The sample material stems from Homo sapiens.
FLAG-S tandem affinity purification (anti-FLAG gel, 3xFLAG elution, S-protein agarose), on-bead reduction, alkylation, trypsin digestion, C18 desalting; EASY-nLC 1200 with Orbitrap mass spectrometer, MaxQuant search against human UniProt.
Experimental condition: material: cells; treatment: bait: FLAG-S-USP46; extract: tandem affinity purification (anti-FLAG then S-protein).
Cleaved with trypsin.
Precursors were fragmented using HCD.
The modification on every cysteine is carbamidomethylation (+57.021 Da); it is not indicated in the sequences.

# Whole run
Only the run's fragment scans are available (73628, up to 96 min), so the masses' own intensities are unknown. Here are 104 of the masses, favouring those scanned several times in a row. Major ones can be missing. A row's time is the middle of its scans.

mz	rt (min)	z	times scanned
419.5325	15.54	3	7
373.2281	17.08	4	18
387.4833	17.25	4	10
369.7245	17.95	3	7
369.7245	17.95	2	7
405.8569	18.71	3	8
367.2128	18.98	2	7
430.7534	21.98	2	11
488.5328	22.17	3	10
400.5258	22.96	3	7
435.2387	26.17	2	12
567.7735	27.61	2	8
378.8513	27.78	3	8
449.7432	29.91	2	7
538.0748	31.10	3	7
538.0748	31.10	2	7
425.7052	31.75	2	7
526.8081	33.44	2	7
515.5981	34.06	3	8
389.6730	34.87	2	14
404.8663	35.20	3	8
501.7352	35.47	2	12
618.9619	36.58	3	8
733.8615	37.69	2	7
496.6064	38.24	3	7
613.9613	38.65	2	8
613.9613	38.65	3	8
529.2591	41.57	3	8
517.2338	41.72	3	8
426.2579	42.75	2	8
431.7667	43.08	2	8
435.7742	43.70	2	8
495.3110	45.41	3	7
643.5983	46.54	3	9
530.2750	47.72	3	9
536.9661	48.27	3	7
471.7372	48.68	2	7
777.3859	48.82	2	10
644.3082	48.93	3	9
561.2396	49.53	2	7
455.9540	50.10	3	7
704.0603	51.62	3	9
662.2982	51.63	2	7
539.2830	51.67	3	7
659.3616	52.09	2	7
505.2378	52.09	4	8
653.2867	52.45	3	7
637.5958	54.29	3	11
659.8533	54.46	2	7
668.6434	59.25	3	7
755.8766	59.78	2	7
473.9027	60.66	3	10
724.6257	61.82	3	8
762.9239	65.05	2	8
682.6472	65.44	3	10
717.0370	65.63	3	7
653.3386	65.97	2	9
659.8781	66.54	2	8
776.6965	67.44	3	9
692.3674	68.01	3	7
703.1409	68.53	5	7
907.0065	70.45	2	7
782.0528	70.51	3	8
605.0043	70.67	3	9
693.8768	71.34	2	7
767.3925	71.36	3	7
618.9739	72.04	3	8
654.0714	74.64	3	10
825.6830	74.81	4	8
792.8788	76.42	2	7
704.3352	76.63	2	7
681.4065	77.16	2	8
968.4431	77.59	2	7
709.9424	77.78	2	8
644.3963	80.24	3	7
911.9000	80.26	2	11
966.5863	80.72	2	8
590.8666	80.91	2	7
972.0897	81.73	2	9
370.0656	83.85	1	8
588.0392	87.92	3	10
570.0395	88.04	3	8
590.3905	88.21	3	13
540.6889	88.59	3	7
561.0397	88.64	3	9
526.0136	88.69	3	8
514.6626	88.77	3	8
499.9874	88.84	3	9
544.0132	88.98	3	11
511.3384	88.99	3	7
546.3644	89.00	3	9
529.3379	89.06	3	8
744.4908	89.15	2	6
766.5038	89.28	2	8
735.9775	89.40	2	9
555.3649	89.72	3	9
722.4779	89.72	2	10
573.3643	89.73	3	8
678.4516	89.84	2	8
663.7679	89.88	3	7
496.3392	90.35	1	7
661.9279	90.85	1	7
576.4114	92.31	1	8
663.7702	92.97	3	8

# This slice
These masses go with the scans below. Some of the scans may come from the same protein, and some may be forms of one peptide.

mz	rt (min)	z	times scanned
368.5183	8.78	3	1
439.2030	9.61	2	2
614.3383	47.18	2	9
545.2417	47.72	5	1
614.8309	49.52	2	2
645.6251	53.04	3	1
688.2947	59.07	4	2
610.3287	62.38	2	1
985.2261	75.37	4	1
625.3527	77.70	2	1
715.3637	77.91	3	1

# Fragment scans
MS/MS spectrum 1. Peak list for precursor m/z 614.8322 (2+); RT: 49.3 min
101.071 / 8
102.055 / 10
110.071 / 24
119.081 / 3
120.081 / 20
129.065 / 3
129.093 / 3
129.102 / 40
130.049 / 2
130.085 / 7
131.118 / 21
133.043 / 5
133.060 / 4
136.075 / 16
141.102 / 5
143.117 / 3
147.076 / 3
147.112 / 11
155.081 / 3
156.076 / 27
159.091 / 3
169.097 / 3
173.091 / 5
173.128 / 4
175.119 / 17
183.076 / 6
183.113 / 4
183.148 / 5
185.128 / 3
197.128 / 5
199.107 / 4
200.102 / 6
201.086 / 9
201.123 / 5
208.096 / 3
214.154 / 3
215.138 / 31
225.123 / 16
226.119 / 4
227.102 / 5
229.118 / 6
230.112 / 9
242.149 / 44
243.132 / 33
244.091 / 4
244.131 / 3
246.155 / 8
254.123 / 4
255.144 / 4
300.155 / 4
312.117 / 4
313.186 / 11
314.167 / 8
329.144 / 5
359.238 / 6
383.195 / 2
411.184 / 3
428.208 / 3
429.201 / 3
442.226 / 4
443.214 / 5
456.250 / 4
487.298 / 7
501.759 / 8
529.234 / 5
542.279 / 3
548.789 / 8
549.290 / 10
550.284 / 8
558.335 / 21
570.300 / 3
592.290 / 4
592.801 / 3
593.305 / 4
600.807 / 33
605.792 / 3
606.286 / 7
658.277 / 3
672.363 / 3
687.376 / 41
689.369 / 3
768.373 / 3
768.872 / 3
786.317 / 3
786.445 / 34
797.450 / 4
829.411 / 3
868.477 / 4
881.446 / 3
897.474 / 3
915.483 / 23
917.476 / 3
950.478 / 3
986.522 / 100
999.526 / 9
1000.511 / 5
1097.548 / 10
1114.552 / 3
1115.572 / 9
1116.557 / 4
Peak identities: y1 +R at 175.119; y2 +A at 246.155; y3 +L at 359.238; y4 +Q at 487.298; y5 +A at 558.335; y6 +E at 687.376; y7 +V at 786.445; y8 +E at 915.483; y9 +A at 986.522; y10 +Q[Deamidated] at 1115.572; b2 +IQ[Deamidated] at 243.132; b3 +A at 314.167; b4 +E at 443.214; b5 +V at 542.279; y8-H2O at 897.474; y10-H2O at 1097.548; b2-H2O at 225.123; a2 at 215.138; int. Q[Deamidated]A-CO at 173.091; int. LA at 185.128; int. AQ at 200.102; int. Q[Deamidated]A at 201.086; int. EV-CO at 201.123; int. QL-CO at 214.154; int. EV at 229.118; int. QL at 242.149; int. AEV at 300.155; int. AQL at 313.186; int. EAQ at 329.144; int. EAQL at 442.226; imm(Q) at 101.071; imm(E) at 102.055
Best candidate: IQ[Deamidated]AEVEAQLAR - medium; alternatively IQAEVEAQLAR isolated at M+1 - very low
Deamidation and a 13C precursor both add about 1 Da.
From: Unconventional myosin-VI (MYO6, Q9UM54)

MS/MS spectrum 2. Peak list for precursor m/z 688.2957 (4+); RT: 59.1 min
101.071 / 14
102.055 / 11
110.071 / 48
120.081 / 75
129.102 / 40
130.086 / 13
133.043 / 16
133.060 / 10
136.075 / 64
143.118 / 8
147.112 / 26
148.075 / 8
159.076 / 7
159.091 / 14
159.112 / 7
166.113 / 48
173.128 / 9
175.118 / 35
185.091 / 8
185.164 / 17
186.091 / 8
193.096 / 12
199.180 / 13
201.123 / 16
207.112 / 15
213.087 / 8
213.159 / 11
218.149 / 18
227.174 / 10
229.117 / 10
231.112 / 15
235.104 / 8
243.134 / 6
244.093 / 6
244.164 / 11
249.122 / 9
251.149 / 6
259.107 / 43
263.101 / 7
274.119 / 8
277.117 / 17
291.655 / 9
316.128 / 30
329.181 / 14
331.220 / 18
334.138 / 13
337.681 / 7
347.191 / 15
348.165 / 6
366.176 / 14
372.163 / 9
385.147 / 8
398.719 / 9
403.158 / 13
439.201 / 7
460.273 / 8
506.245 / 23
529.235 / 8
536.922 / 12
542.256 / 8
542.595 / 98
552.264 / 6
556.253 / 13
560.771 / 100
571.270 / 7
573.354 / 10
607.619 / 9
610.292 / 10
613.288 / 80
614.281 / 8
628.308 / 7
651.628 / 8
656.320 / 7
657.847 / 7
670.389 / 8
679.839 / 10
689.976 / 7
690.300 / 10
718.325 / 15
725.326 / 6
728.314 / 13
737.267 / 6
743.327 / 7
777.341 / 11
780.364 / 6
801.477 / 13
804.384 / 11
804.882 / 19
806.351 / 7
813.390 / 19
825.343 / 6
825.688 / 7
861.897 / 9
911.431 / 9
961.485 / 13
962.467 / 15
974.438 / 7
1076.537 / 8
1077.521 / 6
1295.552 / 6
Peak identities: y1 +R at 175.118; y2 +R at 331.220; y2²⁺ at 166.113; y5²⁺ +EVD at 337.681; y9²⁺ at 560.771; y13²⁺ at 813.390; y13³⁺ at 542.595; y15³⁺ +PD at 613.288; y16³⁺ +D at 651.628; y17³⁺ +D at 689.976; y18³⁺ +D at 728.314; y19³⁺ +F at 777.341; y20³⁺ +S at 806.351; b2 +[Formyl]-FT at 277.117; b3 +G at 334.138; y9-NH3²⁺ at 552.264; y13-H2O²⁺ at 804.384; y13-NH3²⁺ at 804.882; y14-H2O²⁺ at 861.897; b2-H2O at 259.107; b3-H2O at 316.128; b4-H2O at 403.158; a1 at 148.075; a2 at 249.122; int. TG at 159.076; int. DP-CO at 185.091; int. EV-CO at 201.123; int. DP at 213.087; int. EV at 229.117; int. FD at 263.101; int. DPHR at 506.245; int. PDPHRD at 718.325; imm(E) at 102.055; imm(H) at 110.071; imm(F) at 120.081; imm(Y) at 136.075
Best candidate: [Formyl]-FTGSFDDDPDPHRDPYGEEVDRR - fairly high
From: Protein transport protein Sec16A (SEC16A, O15027)

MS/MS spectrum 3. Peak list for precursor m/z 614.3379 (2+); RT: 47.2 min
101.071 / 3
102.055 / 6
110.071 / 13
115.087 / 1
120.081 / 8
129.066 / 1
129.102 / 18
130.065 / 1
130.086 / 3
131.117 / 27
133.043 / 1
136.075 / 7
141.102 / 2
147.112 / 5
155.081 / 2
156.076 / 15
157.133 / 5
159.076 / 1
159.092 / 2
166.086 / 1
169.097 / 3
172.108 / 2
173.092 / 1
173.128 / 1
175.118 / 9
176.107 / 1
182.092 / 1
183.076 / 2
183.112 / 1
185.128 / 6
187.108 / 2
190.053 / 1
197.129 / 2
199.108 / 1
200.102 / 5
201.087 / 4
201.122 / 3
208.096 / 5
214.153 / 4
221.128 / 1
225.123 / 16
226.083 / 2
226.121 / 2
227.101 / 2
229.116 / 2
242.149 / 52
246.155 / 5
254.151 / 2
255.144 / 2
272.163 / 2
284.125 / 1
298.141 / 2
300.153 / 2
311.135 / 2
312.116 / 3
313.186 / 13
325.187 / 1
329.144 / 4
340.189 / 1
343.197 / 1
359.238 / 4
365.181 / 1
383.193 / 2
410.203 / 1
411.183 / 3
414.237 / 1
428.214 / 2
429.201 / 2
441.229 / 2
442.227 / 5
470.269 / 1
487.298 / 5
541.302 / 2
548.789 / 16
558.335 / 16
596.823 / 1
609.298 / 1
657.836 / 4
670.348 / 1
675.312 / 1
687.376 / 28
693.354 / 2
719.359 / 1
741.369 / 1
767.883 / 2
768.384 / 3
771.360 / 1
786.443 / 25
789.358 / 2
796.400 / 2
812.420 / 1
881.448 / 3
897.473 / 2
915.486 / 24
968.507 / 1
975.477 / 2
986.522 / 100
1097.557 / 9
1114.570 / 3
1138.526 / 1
Peak identities: y1 +R at 175.118; y2 +A at 246.155; y3 +L at 359.238; y4 +Q at 487.298; y5 +A at 558.335; y6 +E at 687.376; y7 +V at 786.443; y8 +E at 915.486; y9 +A at 986.522; b2 +IQ at 242.149; b3 +A at 313.186; b4 +E at 442.227; b7 +VEA at 741.369; y4-NH3 at 470.269; y8-H2O at 897.473; y9-H2O at 968.507; y10-NH3 at 1097.557; y10-H2O²⁺ at 548.789; b2-NH3 at 225.123; a2 at 214.153; int. LA-CO at 157.133; int. QA-CO at 172.108; int. AE-CO at 173.092; int. AE-H2O at 183.076; int. LA at 185.128; int. QA at 200.102; int. AE at 201.087; int. EV-CO at 201.122; int. EV at 229.116; int. AEV at 300.153; int. QAE-H2O at 311.135; int. QAE at 329.144; int. QAEV at 428.214; imm(Q) at 101.071; imm(E) at 102.055
Best candidate: IQAEVEAQLAR - high
From: Unconventional myosin-VI (MYO6, Q9UM54)

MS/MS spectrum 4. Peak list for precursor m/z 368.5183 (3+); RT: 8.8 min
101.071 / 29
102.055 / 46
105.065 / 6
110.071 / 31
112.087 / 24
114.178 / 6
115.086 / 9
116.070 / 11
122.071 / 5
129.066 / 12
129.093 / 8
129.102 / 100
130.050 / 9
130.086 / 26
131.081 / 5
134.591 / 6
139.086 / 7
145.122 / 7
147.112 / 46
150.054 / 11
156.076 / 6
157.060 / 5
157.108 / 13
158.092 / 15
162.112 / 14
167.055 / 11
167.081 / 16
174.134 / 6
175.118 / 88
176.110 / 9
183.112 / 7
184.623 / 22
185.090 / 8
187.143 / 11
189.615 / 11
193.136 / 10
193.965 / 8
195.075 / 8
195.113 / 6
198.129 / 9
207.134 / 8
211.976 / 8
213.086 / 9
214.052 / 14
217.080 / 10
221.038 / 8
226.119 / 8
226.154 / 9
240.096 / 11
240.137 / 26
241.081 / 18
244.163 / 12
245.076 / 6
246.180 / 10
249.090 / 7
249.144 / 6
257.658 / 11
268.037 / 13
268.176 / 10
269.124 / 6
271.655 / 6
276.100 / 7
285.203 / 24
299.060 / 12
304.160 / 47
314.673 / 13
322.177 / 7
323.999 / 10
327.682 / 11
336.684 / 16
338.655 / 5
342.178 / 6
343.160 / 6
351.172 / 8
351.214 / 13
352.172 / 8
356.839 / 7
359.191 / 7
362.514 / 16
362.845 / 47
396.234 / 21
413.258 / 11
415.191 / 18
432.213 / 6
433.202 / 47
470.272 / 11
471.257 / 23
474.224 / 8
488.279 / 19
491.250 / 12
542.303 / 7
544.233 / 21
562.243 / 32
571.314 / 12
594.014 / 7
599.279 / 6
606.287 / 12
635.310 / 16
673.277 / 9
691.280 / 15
Peak identities: y1 +R at 175.118; y2 +E at 304.160; y3 +E at 433.202; y4 +E at 562.243; y5 +E at 691.280; y7²⁺ +KQ at 474.224; b2 +RK at 285.203; b3 +Q at 413.258; b3²⁺ at 207.134; b4 +E at 542.303; b4²⁺ at 271.655; y1-H2O at 157.108; y1-NH3 at 158.092; y3-H2O at 415.191; y4-H2O at 544.233; y5-H2O at 673.277; b2-NH3 at 268.176; b2-NH3²⁺ at 134.591; b3-NH3 at 396.234; b3-H2O²⁺ at 198.129; precursor-H2O³⁺ at 362.514; precursor-NH3³⁺ at 362.845; imm(Q) at 101.071; imm(E) at 102.055; imm(R-NH3) at 112.087
Best candidate: RKQEEEER - high
From: Unconventional myosin-VI (MYO6, Q9UM54)

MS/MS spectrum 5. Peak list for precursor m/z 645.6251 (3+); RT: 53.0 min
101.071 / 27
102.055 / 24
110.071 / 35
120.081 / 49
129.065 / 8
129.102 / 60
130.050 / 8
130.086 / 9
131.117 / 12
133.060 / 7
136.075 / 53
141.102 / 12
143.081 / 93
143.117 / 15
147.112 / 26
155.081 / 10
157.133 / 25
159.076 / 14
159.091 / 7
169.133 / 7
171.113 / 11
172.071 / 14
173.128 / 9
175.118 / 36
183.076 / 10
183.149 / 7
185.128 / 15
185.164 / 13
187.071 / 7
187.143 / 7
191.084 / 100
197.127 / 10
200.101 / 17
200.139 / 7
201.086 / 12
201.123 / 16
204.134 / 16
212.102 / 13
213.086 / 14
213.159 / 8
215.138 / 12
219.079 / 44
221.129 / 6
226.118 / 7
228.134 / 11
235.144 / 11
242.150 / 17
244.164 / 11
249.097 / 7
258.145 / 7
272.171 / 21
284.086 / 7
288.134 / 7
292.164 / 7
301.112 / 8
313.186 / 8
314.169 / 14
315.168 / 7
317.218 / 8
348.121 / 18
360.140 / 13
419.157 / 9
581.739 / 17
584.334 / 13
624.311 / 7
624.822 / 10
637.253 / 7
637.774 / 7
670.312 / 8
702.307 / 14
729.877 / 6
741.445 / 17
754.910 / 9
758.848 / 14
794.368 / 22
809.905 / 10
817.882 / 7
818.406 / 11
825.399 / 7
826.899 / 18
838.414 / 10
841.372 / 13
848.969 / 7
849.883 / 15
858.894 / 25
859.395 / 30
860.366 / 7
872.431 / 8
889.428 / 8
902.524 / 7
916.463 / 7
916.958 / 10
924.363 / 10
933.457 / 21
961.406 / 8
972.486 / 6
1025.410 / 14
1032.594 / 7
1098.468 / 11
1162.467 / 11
Peak identities: y1 +R at 175.118; y7 at 924.363; y8 +T at 1025.410; y9 +H at 1162.467; y9²⁺ at 581.739; y11²⁺ +LQ at 702.307; y12²⁺ +L at 758.848; y13²⁺ +A at 794.368; y14²⁺ +E at 858.894; b2 +SM at 219.079; b3 +E at 348.121; b4 +A at 419.157; y7-CH4SO at 860.366; y9-CH4SO at 1098.468; y10-NH3²⁺ at 637.253; y11-CH4SO²⁺ at 670.312; y14-H2O²⁺ at 849.883; a2 at 191.084; int. EAL at 314.169; imm(Q) at 101.071; imm(E) at 102.055; imm(H) at 110.071; y14²⁺ iso1 at 859.395
Best candidate: SMEALLQHTSEQEEM[Oxidation]R - high
From: Protein transport protein Sec16A (SEC16A, O15027)

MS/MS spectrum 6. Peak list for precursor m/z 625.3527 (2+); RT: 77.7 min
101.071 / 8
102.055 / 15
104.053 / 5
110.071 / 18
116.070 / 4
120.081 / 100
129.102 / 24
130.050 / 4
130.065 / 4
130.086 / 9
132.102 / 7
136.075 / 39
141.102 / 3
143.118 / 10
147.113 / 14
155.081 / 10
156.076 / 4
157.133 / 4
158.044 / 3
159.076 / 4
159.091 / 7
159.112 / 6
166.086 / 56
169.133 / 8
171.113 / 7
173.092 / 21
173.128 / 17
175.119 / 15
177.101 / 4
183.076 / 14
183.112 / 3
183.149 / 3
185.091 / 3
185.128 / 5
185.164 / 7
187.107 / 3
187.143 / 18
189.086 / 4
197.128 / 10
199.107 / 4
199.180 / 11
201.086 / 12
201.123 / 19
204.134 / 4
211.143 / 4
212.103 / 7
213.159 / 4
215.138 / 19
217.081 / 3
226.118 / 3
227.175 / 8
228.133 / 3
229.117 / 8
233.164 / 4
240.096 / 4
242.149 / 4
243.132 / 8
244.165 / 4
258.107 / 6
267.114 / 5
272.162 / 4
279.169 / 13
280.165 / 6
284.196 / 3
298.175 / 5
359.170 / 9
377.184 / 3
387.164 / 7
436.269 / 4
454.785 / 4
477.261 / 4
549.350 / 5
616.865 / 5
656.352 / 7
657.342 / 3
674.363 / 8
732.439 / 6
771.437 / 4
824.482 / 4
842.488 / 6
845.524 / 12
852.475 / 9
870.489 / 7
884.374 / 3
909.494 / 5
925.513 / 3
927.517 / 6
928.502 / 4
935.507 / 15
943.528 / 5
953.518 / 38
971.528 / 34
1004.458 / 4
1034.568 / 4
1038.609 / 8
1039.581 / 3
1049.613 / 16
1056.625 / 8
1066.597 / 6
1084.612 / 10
Peak identities: y1 +F at 166.086; y2 +I at 279.169; y6 at 732.439; y7 +L at 845.524; y9 +GF at 1049.613; b2 +EA at 201.086; b3 +G at 258.107; b6 +FLR at 674.363; b8 +PV at 870.489; b9 +T at 971.528; b10 +I at 1084.612; b2-H2O at 183.076; b3-H2O at 240.096; b4-H2O at 387.164; b6-H2O at 656.352; b8-H2O at 852.475; b9-H2O at 953.518; b9-H2O²⁺ at 477.261; b10-H2O at 1066.597; a1 at 102.055; a2 at 173.092; a8 at 842.488; a9 at 943.528; int. PV-CO at 169.133; int. VT-CO at 173.128; int. VT-H2O at 183.112; int. TI-CO at 187.143; int. PV at 197.128; int. VT at 201.123; int. TI at 215.138; int. PVT-H2O at 280.165; int. PVT at 298.175; imm(F) at 120.081
Best candidate: EAGFLRPVTIF - high
From: Tight junction protein 1 (TJP1, Q07157)

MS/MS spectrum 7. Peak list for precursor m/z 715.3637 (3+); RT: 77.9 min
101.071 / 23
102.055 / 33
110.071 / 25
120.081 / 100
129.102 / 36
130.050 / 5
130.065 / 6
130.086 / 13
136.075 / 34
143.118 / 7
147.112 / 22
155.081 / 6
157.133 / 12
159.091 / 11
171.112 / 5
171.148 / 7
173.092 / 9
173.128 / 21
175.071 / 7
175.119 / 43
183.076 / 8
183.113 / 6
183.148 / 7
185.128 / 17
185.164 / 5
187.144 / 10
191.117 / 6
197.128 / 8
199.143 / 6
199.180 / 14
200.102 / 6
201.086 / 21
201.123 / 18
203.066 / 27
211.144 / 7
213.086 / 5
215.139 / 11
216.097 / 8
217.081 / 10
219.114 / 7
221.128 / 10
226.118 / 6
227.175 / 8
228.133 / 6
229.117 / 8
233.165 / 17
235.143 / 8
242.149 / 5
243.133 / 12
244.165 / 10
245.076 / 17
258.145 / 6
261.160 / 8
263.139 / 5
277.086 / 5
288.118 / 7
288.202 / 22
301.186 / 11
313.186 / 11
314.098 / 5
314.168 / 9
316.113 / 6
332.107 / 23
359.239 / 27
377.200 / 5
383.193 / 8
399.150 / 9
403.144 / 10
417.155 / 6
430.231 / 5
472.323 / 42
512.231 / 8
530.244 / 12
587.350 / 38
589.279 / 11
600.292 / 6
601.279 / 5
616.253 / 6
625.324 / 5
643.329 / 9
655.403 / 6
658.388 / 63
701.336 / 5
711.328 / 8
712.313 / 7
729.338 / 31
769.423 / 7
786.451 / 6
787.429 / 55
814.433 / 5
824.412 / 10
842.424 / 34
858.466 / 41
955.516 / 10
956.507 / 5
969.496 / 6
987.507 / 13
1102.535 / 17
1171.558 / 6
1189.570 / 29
Peak identities: y1 +R at 175.119; y2 +L at 288.202; y3 +A at 359.239; y4 +L at 472.323; y5 +D at 587.350; y6 +A at 658.388; y7 +Q[Deamidated] at 787.429; y8 +A at 858.466; y9 +E at 987.507; y10 +D at 1102.535; y11 +S at 1189.570; b2 +IA at 185.128; b3 +Q at 313.186; b6 +SEA at 600.292; b7 +E at 729.338; b8 +L at 842.424; b9 +I at 955.516; y7-H2O at 769.423; y9-H2O at 969.496; y11-H2O at 1171.558; b4-NH3 at 383.193; b5-NH3 at 512.231; b7-H2O at 711.328; b7-NH3 at 712.313; b8-H2O at 824.412; a2 at 157.133; a8 at 814.433; int. EA-CO at 173.092; int. IS-CO at 173.128; int. SD-CO at 175.071; int. EA-H2O at 183.076; int. IS-H2O at 183.113; int. LI-CO at 199.180; int. AQ at 200.102; int. EA at 201.086; int. IS at 201.123; int. SD at 203.066; int. EL-CO at 215.139; int. QS at 216.097; int. SE at 217.081; int. LI at 227.175; int. DL at 229.117; int. EL at 243.133; int. DE at 245.076; int. SEA at 288.118; int. SDE-H2O at 314.098; int. AEL at 314.168; int. DEA at 316.113; int. SDE at 332.107; int. SDEA at 403.144; imm(Q) at 101.071; imm(E) at 102.055
Best candidate: IAQSEAELISDEAQ[Deamidated]ADLALR - high
From: Unconventional myosin-VI (MYO6, Q9UM54)

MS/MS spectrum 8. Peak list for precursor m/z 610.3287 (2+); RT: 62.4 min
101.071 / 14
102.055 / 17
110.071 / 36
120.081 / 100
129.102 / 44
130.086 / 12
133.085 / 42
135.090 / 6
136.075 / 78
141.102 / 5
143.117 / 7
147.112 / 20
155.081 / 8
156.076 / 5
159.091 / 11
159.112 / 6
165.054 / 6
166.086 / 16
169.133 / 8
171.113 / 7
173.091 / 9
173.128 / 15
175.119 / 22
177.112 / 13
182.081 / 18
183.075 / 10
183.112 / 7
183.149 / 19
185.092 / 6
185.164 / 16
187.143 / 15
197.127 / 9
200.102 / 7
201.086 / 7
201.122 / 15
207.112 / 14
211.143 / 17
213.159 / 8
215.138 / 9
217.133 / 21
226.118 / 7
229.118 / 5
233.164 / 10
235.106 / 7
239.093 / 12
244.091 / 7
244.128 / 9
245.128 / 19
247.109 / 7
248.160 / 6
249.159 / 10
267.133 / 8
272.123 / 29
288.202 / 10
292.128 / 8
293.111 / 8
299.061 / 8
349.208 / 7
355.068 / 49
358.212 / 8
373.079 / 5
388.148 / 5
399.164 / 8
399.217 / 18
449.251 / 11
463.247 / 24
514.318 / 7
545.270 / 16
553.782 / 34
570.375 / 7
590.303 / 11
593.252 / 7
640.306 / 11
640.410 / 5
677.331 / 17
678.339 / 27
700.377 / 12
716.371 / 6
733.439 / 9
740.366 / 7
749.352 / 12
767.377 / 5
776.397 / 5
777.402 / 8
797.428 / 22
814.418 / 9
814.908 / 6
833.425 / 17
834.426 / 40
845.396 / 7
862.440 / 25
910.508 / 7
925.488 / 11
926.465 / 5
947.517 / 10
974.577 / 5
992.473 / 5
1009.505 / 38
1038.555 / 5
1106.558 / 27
Peak identities: y1 +Y at 182.081; y5 at 593.252; y6 +R at 749.352; y7 +I at 862.440; y8 +F at 1009.505; y9 +P at 1106.558; y9²⁺ at 553.782; b2 +IP at 211.143; b3 +F at 358.212; b8 at 910.508; b9 +Q at 1038.555; y2-H2O at 292.128; y2-NH3 at 293.111; y8-NH3 at 992.473; y9-NH3²⁺ at 545.270; a2 at 183.149; imm(Q) at 101.071; imm(F) at 120.081; imm(Y) at 136.075
Best candidate: IPFIRPADQY - high
From: Unconventional myosin-VI (MYO6, Q9UM54)

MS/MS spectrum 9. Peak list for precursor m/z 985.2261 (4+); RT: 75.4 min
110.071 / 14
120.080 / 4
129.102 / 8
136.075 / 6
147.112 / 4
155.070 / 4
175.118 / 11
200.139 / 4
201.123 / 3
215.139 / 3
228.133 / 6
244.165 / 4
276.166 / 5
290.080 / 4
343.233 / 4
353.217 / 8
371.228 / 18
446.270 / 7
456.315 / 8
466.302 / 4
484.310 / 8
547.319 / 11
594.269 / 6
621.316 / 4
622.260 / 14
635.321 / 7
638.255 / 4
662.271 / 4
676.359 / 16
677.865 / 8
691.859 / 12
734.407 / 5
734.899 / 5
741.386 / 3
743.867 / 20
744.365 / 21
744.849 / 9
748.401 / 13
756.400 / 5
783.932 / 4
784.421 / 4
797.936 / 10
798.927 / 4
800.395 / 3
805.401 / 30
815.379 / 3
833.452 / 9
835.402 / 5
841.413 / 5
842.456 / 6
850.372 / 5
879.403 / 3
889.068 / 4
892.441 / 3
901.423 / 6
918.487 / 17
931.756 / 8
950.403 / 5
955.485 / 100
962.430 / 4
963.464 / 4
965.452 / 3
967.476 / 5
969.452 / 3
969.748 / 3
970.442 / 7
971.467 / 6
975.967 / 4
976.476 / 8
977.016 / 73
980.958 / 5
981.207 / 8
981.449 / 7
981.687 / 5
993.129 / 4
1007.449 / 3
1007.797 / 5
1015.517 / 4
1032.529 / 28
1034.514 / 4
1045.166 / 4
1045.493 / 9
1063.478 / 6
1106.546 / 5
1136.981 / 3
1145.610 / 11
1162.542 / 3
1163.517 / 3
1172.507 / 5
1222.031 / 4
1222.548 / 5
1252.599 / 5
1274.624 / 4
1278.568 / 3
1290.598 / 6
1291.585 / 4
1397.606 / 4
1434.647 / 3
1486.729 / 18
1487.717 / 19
Peak identities: y1 +R at 175.118; y2 +T at 276.166; y4 +GL at 446.270; y5 +T at 547.319; y6 +E at 676.359; y7 +E at 805.401; y8 +L at 918.487; y9 +N at 1032.529; y10 +L at 1145.610; y19²⁺ at 1136.981; y20²⁺ +A at 1172.507; y21²⁺ +V at 1222.031; y22²⁺ +L at 1278.568; y31⁴⁺ at 892.441; b5 at 622.260; b8 +PDK at 962.430; b11²⁺ +PPI at 635.321; b12²⁺ +L at 691.859; b13²⁺ +L at 748.401; b14²⁺ +V at 797.936; b15²⁺ +A at 833.452; b22²⁺ at 1252.599; b22³⁺ at 835.402; b24³⁺ +CE at 931.756; b25³⁺ +L at 969.452; b27³⁺ +NL at 1045.166; y9-NH3 at 1015.517; a5 at 594.269; precursor-NH3⁴⁺ at 980.958; int. VAG at 228.133; imm(H) at 110.071; precursor-NH3⁴⁺ iso1 at 981.207; precursor-NH3⁴⁺ iso2 at 981.449; b27³⁺ iso1 at 1045.493
Best candidate: [Gln->pyro-Glu]-QMELHPDKPPILLVAGKDDM[Oxidation]EM[Oxidation]CELNLEETGLTR - high
From: Unconventional myosin-VI (MYO6, Q9UM54)

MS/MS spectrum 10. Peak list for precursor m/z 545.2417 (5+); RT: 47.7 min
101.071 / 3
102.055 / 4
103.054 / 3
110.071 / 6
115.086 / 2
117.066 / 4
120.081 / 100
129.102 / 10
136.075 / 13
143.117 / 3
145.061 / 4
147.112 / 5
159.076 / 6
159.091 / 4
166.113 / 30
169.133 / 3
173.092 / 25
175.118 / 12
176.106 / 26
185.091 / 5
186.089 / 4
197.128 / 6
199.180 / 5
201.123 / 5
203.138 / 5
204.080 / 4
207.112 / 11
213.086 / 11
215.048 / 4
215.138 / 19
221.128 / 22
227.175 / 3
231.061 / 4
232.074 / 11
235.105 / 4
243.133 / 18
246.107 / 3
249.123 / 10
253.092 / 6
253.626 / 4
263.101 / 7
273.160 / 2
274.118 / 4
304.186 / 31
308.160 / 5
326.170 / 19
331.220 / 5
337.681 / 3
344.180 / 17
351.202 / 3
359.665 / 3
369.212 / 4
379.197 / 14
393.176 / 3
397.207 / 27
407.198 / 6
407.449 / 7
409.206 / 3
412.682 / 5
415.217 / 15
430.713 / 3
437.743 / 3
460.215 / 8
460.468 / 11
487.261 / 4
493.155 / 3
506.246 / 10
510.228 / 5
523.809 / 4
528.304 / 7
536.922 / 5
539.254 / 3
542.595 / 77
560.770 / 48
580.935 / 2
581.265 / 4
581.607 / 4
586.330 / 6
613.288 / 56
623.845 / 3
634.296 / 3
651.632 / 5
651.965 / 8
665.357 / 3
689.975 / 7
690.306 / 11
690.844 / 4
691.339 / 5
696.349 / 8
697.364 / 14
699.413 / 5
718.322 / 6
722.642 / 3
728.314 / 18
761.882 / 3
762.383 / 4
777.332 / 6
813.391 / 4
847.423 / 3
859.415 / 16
Compared with scan 2, the neutral mass is about 27.98 Da lighter. Shared peaks include scan 2's y9²⁺, y13²⁺, y13³⁺, y15³⁺, y16³⁺, y17³⁺, y18³⁺ and y19³⁺.
Peak identities: y1 +R at 175.118; y2 +R at 331.220; y2²⁺ at 166.113; y4²⁺ +VD at 273.160; y5²⁺ +E at 337.681; y7²⁺ +GE at 430.713; y9²⁺ +PY at 560.770; y13²⁺ at 813.391; y13³⁺ at 542.595; y14³⁺ +D at 580.935; y15³⁺ +P at 613.288; y16³⁺ +D at 651.632; y17³⁺ +D at 689.975; y18³⁺ +D at 728.314; y19³⁺ +F at 777.332; b2 +FT at 249.123; b4 +GS at 393.176; a2 at 221.128; int. GS-CO at 117.066; int. GS at 145.061; int. TG at 159.076; int. DP-CO at 185.091; int. SF-CO at 207.112; int. DP at 213.086; int. DD at 231.061; int. SF at 235.105; int. TGS at 246.107; int. FD at 263.101; int. FDDD at 493.155; int. DPHR at 506.246; int. PDPHRD at 718.322; imm(E) at 102.055; imm(H) at 110.071; imm(F) at 120.081; imm(Y) at 136.075; y14³⁺ iso1 at 581.265; y16³⁺ iso1 at 651.965; y17³⁺ iso1 at 690.306
Best candidate: FTGSFDDDPDPHRDPYGEEVDRR - high
From: Protein transport protein Sec16A (SEC16A, O15027)

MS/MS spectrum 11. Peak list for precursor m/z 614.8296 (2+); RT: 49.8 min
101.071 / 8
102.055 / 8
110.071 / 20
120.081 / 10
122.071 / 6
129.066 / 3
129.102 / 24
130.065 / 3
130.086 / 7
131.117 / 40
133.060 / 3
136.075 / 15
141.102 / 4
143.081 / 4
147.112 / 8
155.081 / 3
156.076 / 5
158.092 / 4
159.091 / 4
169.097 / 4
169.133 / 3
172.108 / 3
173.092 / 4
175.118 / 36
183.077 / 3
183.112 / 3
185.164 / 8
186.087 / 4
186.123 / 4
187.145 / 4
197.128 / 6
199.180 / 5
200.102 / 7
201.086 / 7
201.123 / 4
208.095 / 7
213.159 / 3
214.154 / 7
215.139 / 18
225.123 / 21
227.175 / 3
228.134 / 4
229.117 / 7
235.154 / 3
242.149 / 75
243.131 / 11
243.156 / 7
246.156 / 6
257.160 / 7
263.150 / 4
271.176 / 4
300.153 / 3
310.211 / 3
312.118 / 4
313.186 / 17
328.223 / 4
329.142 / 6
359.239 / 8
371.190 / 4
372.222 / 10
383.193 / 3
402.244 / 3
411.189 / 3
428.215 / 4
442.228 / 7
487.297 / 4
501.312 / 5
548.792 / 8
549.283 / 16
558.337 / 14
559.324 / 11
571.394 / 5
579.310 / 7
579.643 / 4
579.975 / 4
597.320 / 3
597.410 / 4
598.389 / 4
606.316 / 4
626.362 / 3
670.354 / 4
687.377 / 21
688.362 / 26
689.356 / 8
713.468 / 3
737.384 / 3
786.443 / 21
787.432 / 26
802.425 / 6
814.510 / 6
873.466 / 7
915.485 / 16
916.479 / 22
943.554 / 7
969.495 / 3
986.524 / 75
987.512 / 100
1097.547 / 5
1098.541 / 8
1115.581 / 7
Peak identities: y1 +R at 175.118; y2 +A at 246.156; y3 +L at 359.239; y5 +AQ[Deamidated] at 559.324; y6 +E at 688.362; y7 +V at 787.432; y8 +E at 916.479; y9 +A at 987.512; y10 +Q at 1115.581; b2 +IQ at 242.149; b3 +A at 313.186; b4 +E at 442.228; b6 +VE at 670.354; y1-NH3 at 158.092; y9-H2O at 969.495; y10-H2O at 1097.547; y10-NH3 at 1098.541; y10-H2O²⁺ at 549.283; b2-NH3 at 225.123; a2 at 214.154; precursor-NH3²⁺ at 606.316; int. QA-CO at 172.108; int. AE-CO at 173.092; int. AE-H2O at 183.077; int. QA at 200.102; int. AE at 201.086; int. EV-CO at 201.123; int. EV at 229.117; int. AEV at 300.153; int. QAEV at 428.215; imm(Q) at 101.071; imm(E) at 102.055
Best candidate: IQAEVEAQ[Deamidated]LAR - low
From: Unconventional myosin-VI (MYO6, Q9UM54), if the peptide is right

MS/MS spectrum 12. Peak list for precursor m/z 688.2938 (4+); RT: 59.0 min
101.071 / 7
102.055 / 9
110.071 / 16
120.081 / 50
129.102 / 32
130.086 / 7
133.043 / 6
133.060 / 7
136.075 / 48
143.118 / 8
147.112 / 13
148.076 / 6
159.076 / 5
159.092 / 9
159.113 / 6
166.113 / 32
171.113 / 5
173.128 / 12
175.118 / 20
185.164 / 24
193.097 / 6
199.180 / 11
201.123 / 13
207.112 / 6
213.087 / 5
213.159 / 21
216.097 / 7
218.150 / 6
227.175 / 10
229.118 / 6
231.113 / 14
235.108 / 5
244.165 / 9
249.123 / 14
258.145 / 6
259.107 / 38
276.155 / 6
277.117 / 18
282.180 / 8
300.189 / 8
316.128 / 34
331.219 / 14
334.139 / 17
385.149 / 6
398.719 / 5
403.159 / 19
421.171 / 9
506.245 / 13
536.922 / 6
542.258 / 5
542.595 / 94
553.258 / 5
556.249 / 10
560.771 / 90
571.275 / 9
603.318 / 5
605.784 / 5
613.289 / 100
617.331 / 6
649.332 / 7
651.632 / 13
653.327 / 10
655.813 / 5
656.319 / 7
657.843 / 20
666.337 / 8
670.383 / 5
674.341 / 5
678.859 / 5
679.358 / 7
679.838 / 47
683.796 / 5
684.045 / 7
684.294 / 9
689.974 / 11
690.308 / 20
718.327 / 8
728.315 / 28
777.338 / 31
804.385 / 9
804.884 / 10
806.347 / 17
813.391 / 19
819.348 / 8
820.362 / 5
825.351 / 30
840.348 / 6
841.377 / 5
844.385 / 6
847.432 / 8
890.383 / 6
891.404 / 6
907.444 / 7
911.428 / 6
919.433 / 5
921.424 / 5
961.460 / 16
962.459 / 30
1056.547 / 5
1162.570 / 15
The same precursor as scan 2 and at about the same time. The peaks in common include that scan's y13²⁺, y13³⁺, y15³⁺, y16³⁺, y17³⁺, y18³⁺, y19³⁺ and y20³⁺.
Peak identities: y1 +R at 175.118; y2 +R at 331.219; y2²⁺ at 166.113; y9²⁺ at 560.771; y13²⁺ at 813.391; y13³⁺ at 542.595; y15²⁺ +PD at 919.433; y15³⁺ at 613.289; y16³⁺ +D at 651.632; y17³⁺ +D at 689.974; y18³⁺ +D at 728.315; y19³⁺ +F at 777.338; y20³⁺ +S at 806.347; y21³⁺ +G at 825.351; b2 +[Formyl]-FT at 277.117; b3 +G at 334.139; b4 +S at 421.171; y13-H2O²⁺ at 804.385; y13-NH3²⁺ at 804.884; b2-H2O at 259.107; b3-H2O at 316.128; b4-H2O at 403.159; a1 at 148.076; a2 at 249.123; precursor-H2O⁴⁺ at 683.796; precursor-NH3⁴⁺ at 684.045; int. TG at 159.076; int. EV-CO at 201.123; int. SF-CO at 207.112; int. DP at 213.087; int. EV at 229.118; int. SF at 235.108; int. DPHR at 506.245; int. PDPHRD at 718.327; imm(E) at 102.055; imm(H) at 110.071; imm(F) at 120.081; imm(Y) at 136.075; precursor-NH3⁴⁺ iso1 at 684.294; y17³⁺ iso1 at 690.308
Best candidate: [Formyl]-FTGSFDDDPDPHRDPYGEEVDRR - fairly high
From: Protein transport protein Sec16A (SEC16A, O15027)

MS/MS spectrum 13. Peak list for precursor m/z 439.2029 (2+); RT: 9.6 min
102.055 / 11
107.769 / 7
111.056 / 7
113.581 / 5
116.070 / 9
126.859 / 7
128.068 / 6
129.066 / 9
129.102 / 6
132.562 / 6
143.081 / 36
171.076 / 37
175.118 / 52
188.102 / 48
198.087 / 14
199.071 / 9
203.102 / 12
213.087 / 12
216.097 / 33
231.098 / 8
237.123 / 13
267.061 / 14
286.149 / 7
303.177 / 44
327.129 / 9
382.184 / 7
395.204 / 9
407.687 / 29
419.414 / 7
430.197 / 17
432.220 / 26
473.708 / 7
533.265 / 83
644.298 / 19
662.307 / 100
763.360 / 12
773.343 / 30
Peak identities: y1 +R at 175.118; y2 +Q at 303.177; y3 +E at 432.220; y4 +T at 533.265; y5 +E at 662.307; y6 +T at 763.360; y6²⁺ at 382.184; b2 +NT at 216.097; y2-NH3 at 286.149; y5-H2O at 644.298; b2-H2O at 198.087; b2-NH3 at 199.071; b3-H2O at 327.129; a2 at 188.102; precursor-H2O²⁺ at 430.197; int. TE-CO at 203.102; int. TE-H2O at 213.087; int. TE at 231.098; imm(E) at 102.055
Best candidate: NTETEQR - high
From: Unconventional myosin-VI (MYO6, Q9UM54)

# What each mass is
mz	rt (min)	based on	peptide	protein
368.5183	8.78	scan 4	RKQEEEER	MYO6
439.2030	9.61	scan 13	NTETEQR	MYO6
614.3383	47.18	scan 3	IQAEVEAQLAR	MYO6
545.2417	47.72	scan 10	FTGSFDDDPDPHRDPYGEEVDRR	SEC16A
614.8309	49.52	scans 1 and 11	IQ[Deamidated]AEVEAQLAR (uncertain)	MYO6
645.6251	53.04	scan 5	SMEALLQHTSEQEEM[Oxidation]R	SEC16A
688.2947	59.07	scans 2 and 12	[Formyl]-FTGSFDDDPDPHRDPYGEEVDRR	SEC16A
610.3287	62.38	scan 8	IPFIRPADQY	MYO6
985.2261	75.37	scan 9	[Gln->pyro-Glu]-QMELHPDKPPILLVAGKDDM[Oxidation]EM[Oxidation]CELNLEETGLTR	MYO6
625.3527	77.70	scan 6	EAGFLRPVTIF	TJP1
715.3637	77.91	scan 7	IAQSEAELISDEAQ[Deamidated]ADLALR	MYO6

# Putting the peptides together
- Scans 1, 3, 4, 7, 8, 9 and 13: 6 peptides of Unconventional myosin-VI (MYO6, Q9UM54). These scans cover residues 964-971, 981-991, 1016-1035, 1132-1138, 1182-1191 and 1214-1247 of its 1294 residues. Scan 11 may belong here too.
- Scans 2, 5, 10 and 12: 2 peptides of Protein transport protein Sec16A (SEC16A, O15027). These scans cover residues 1324-1346 and 1480-1495 of its 2357 residues.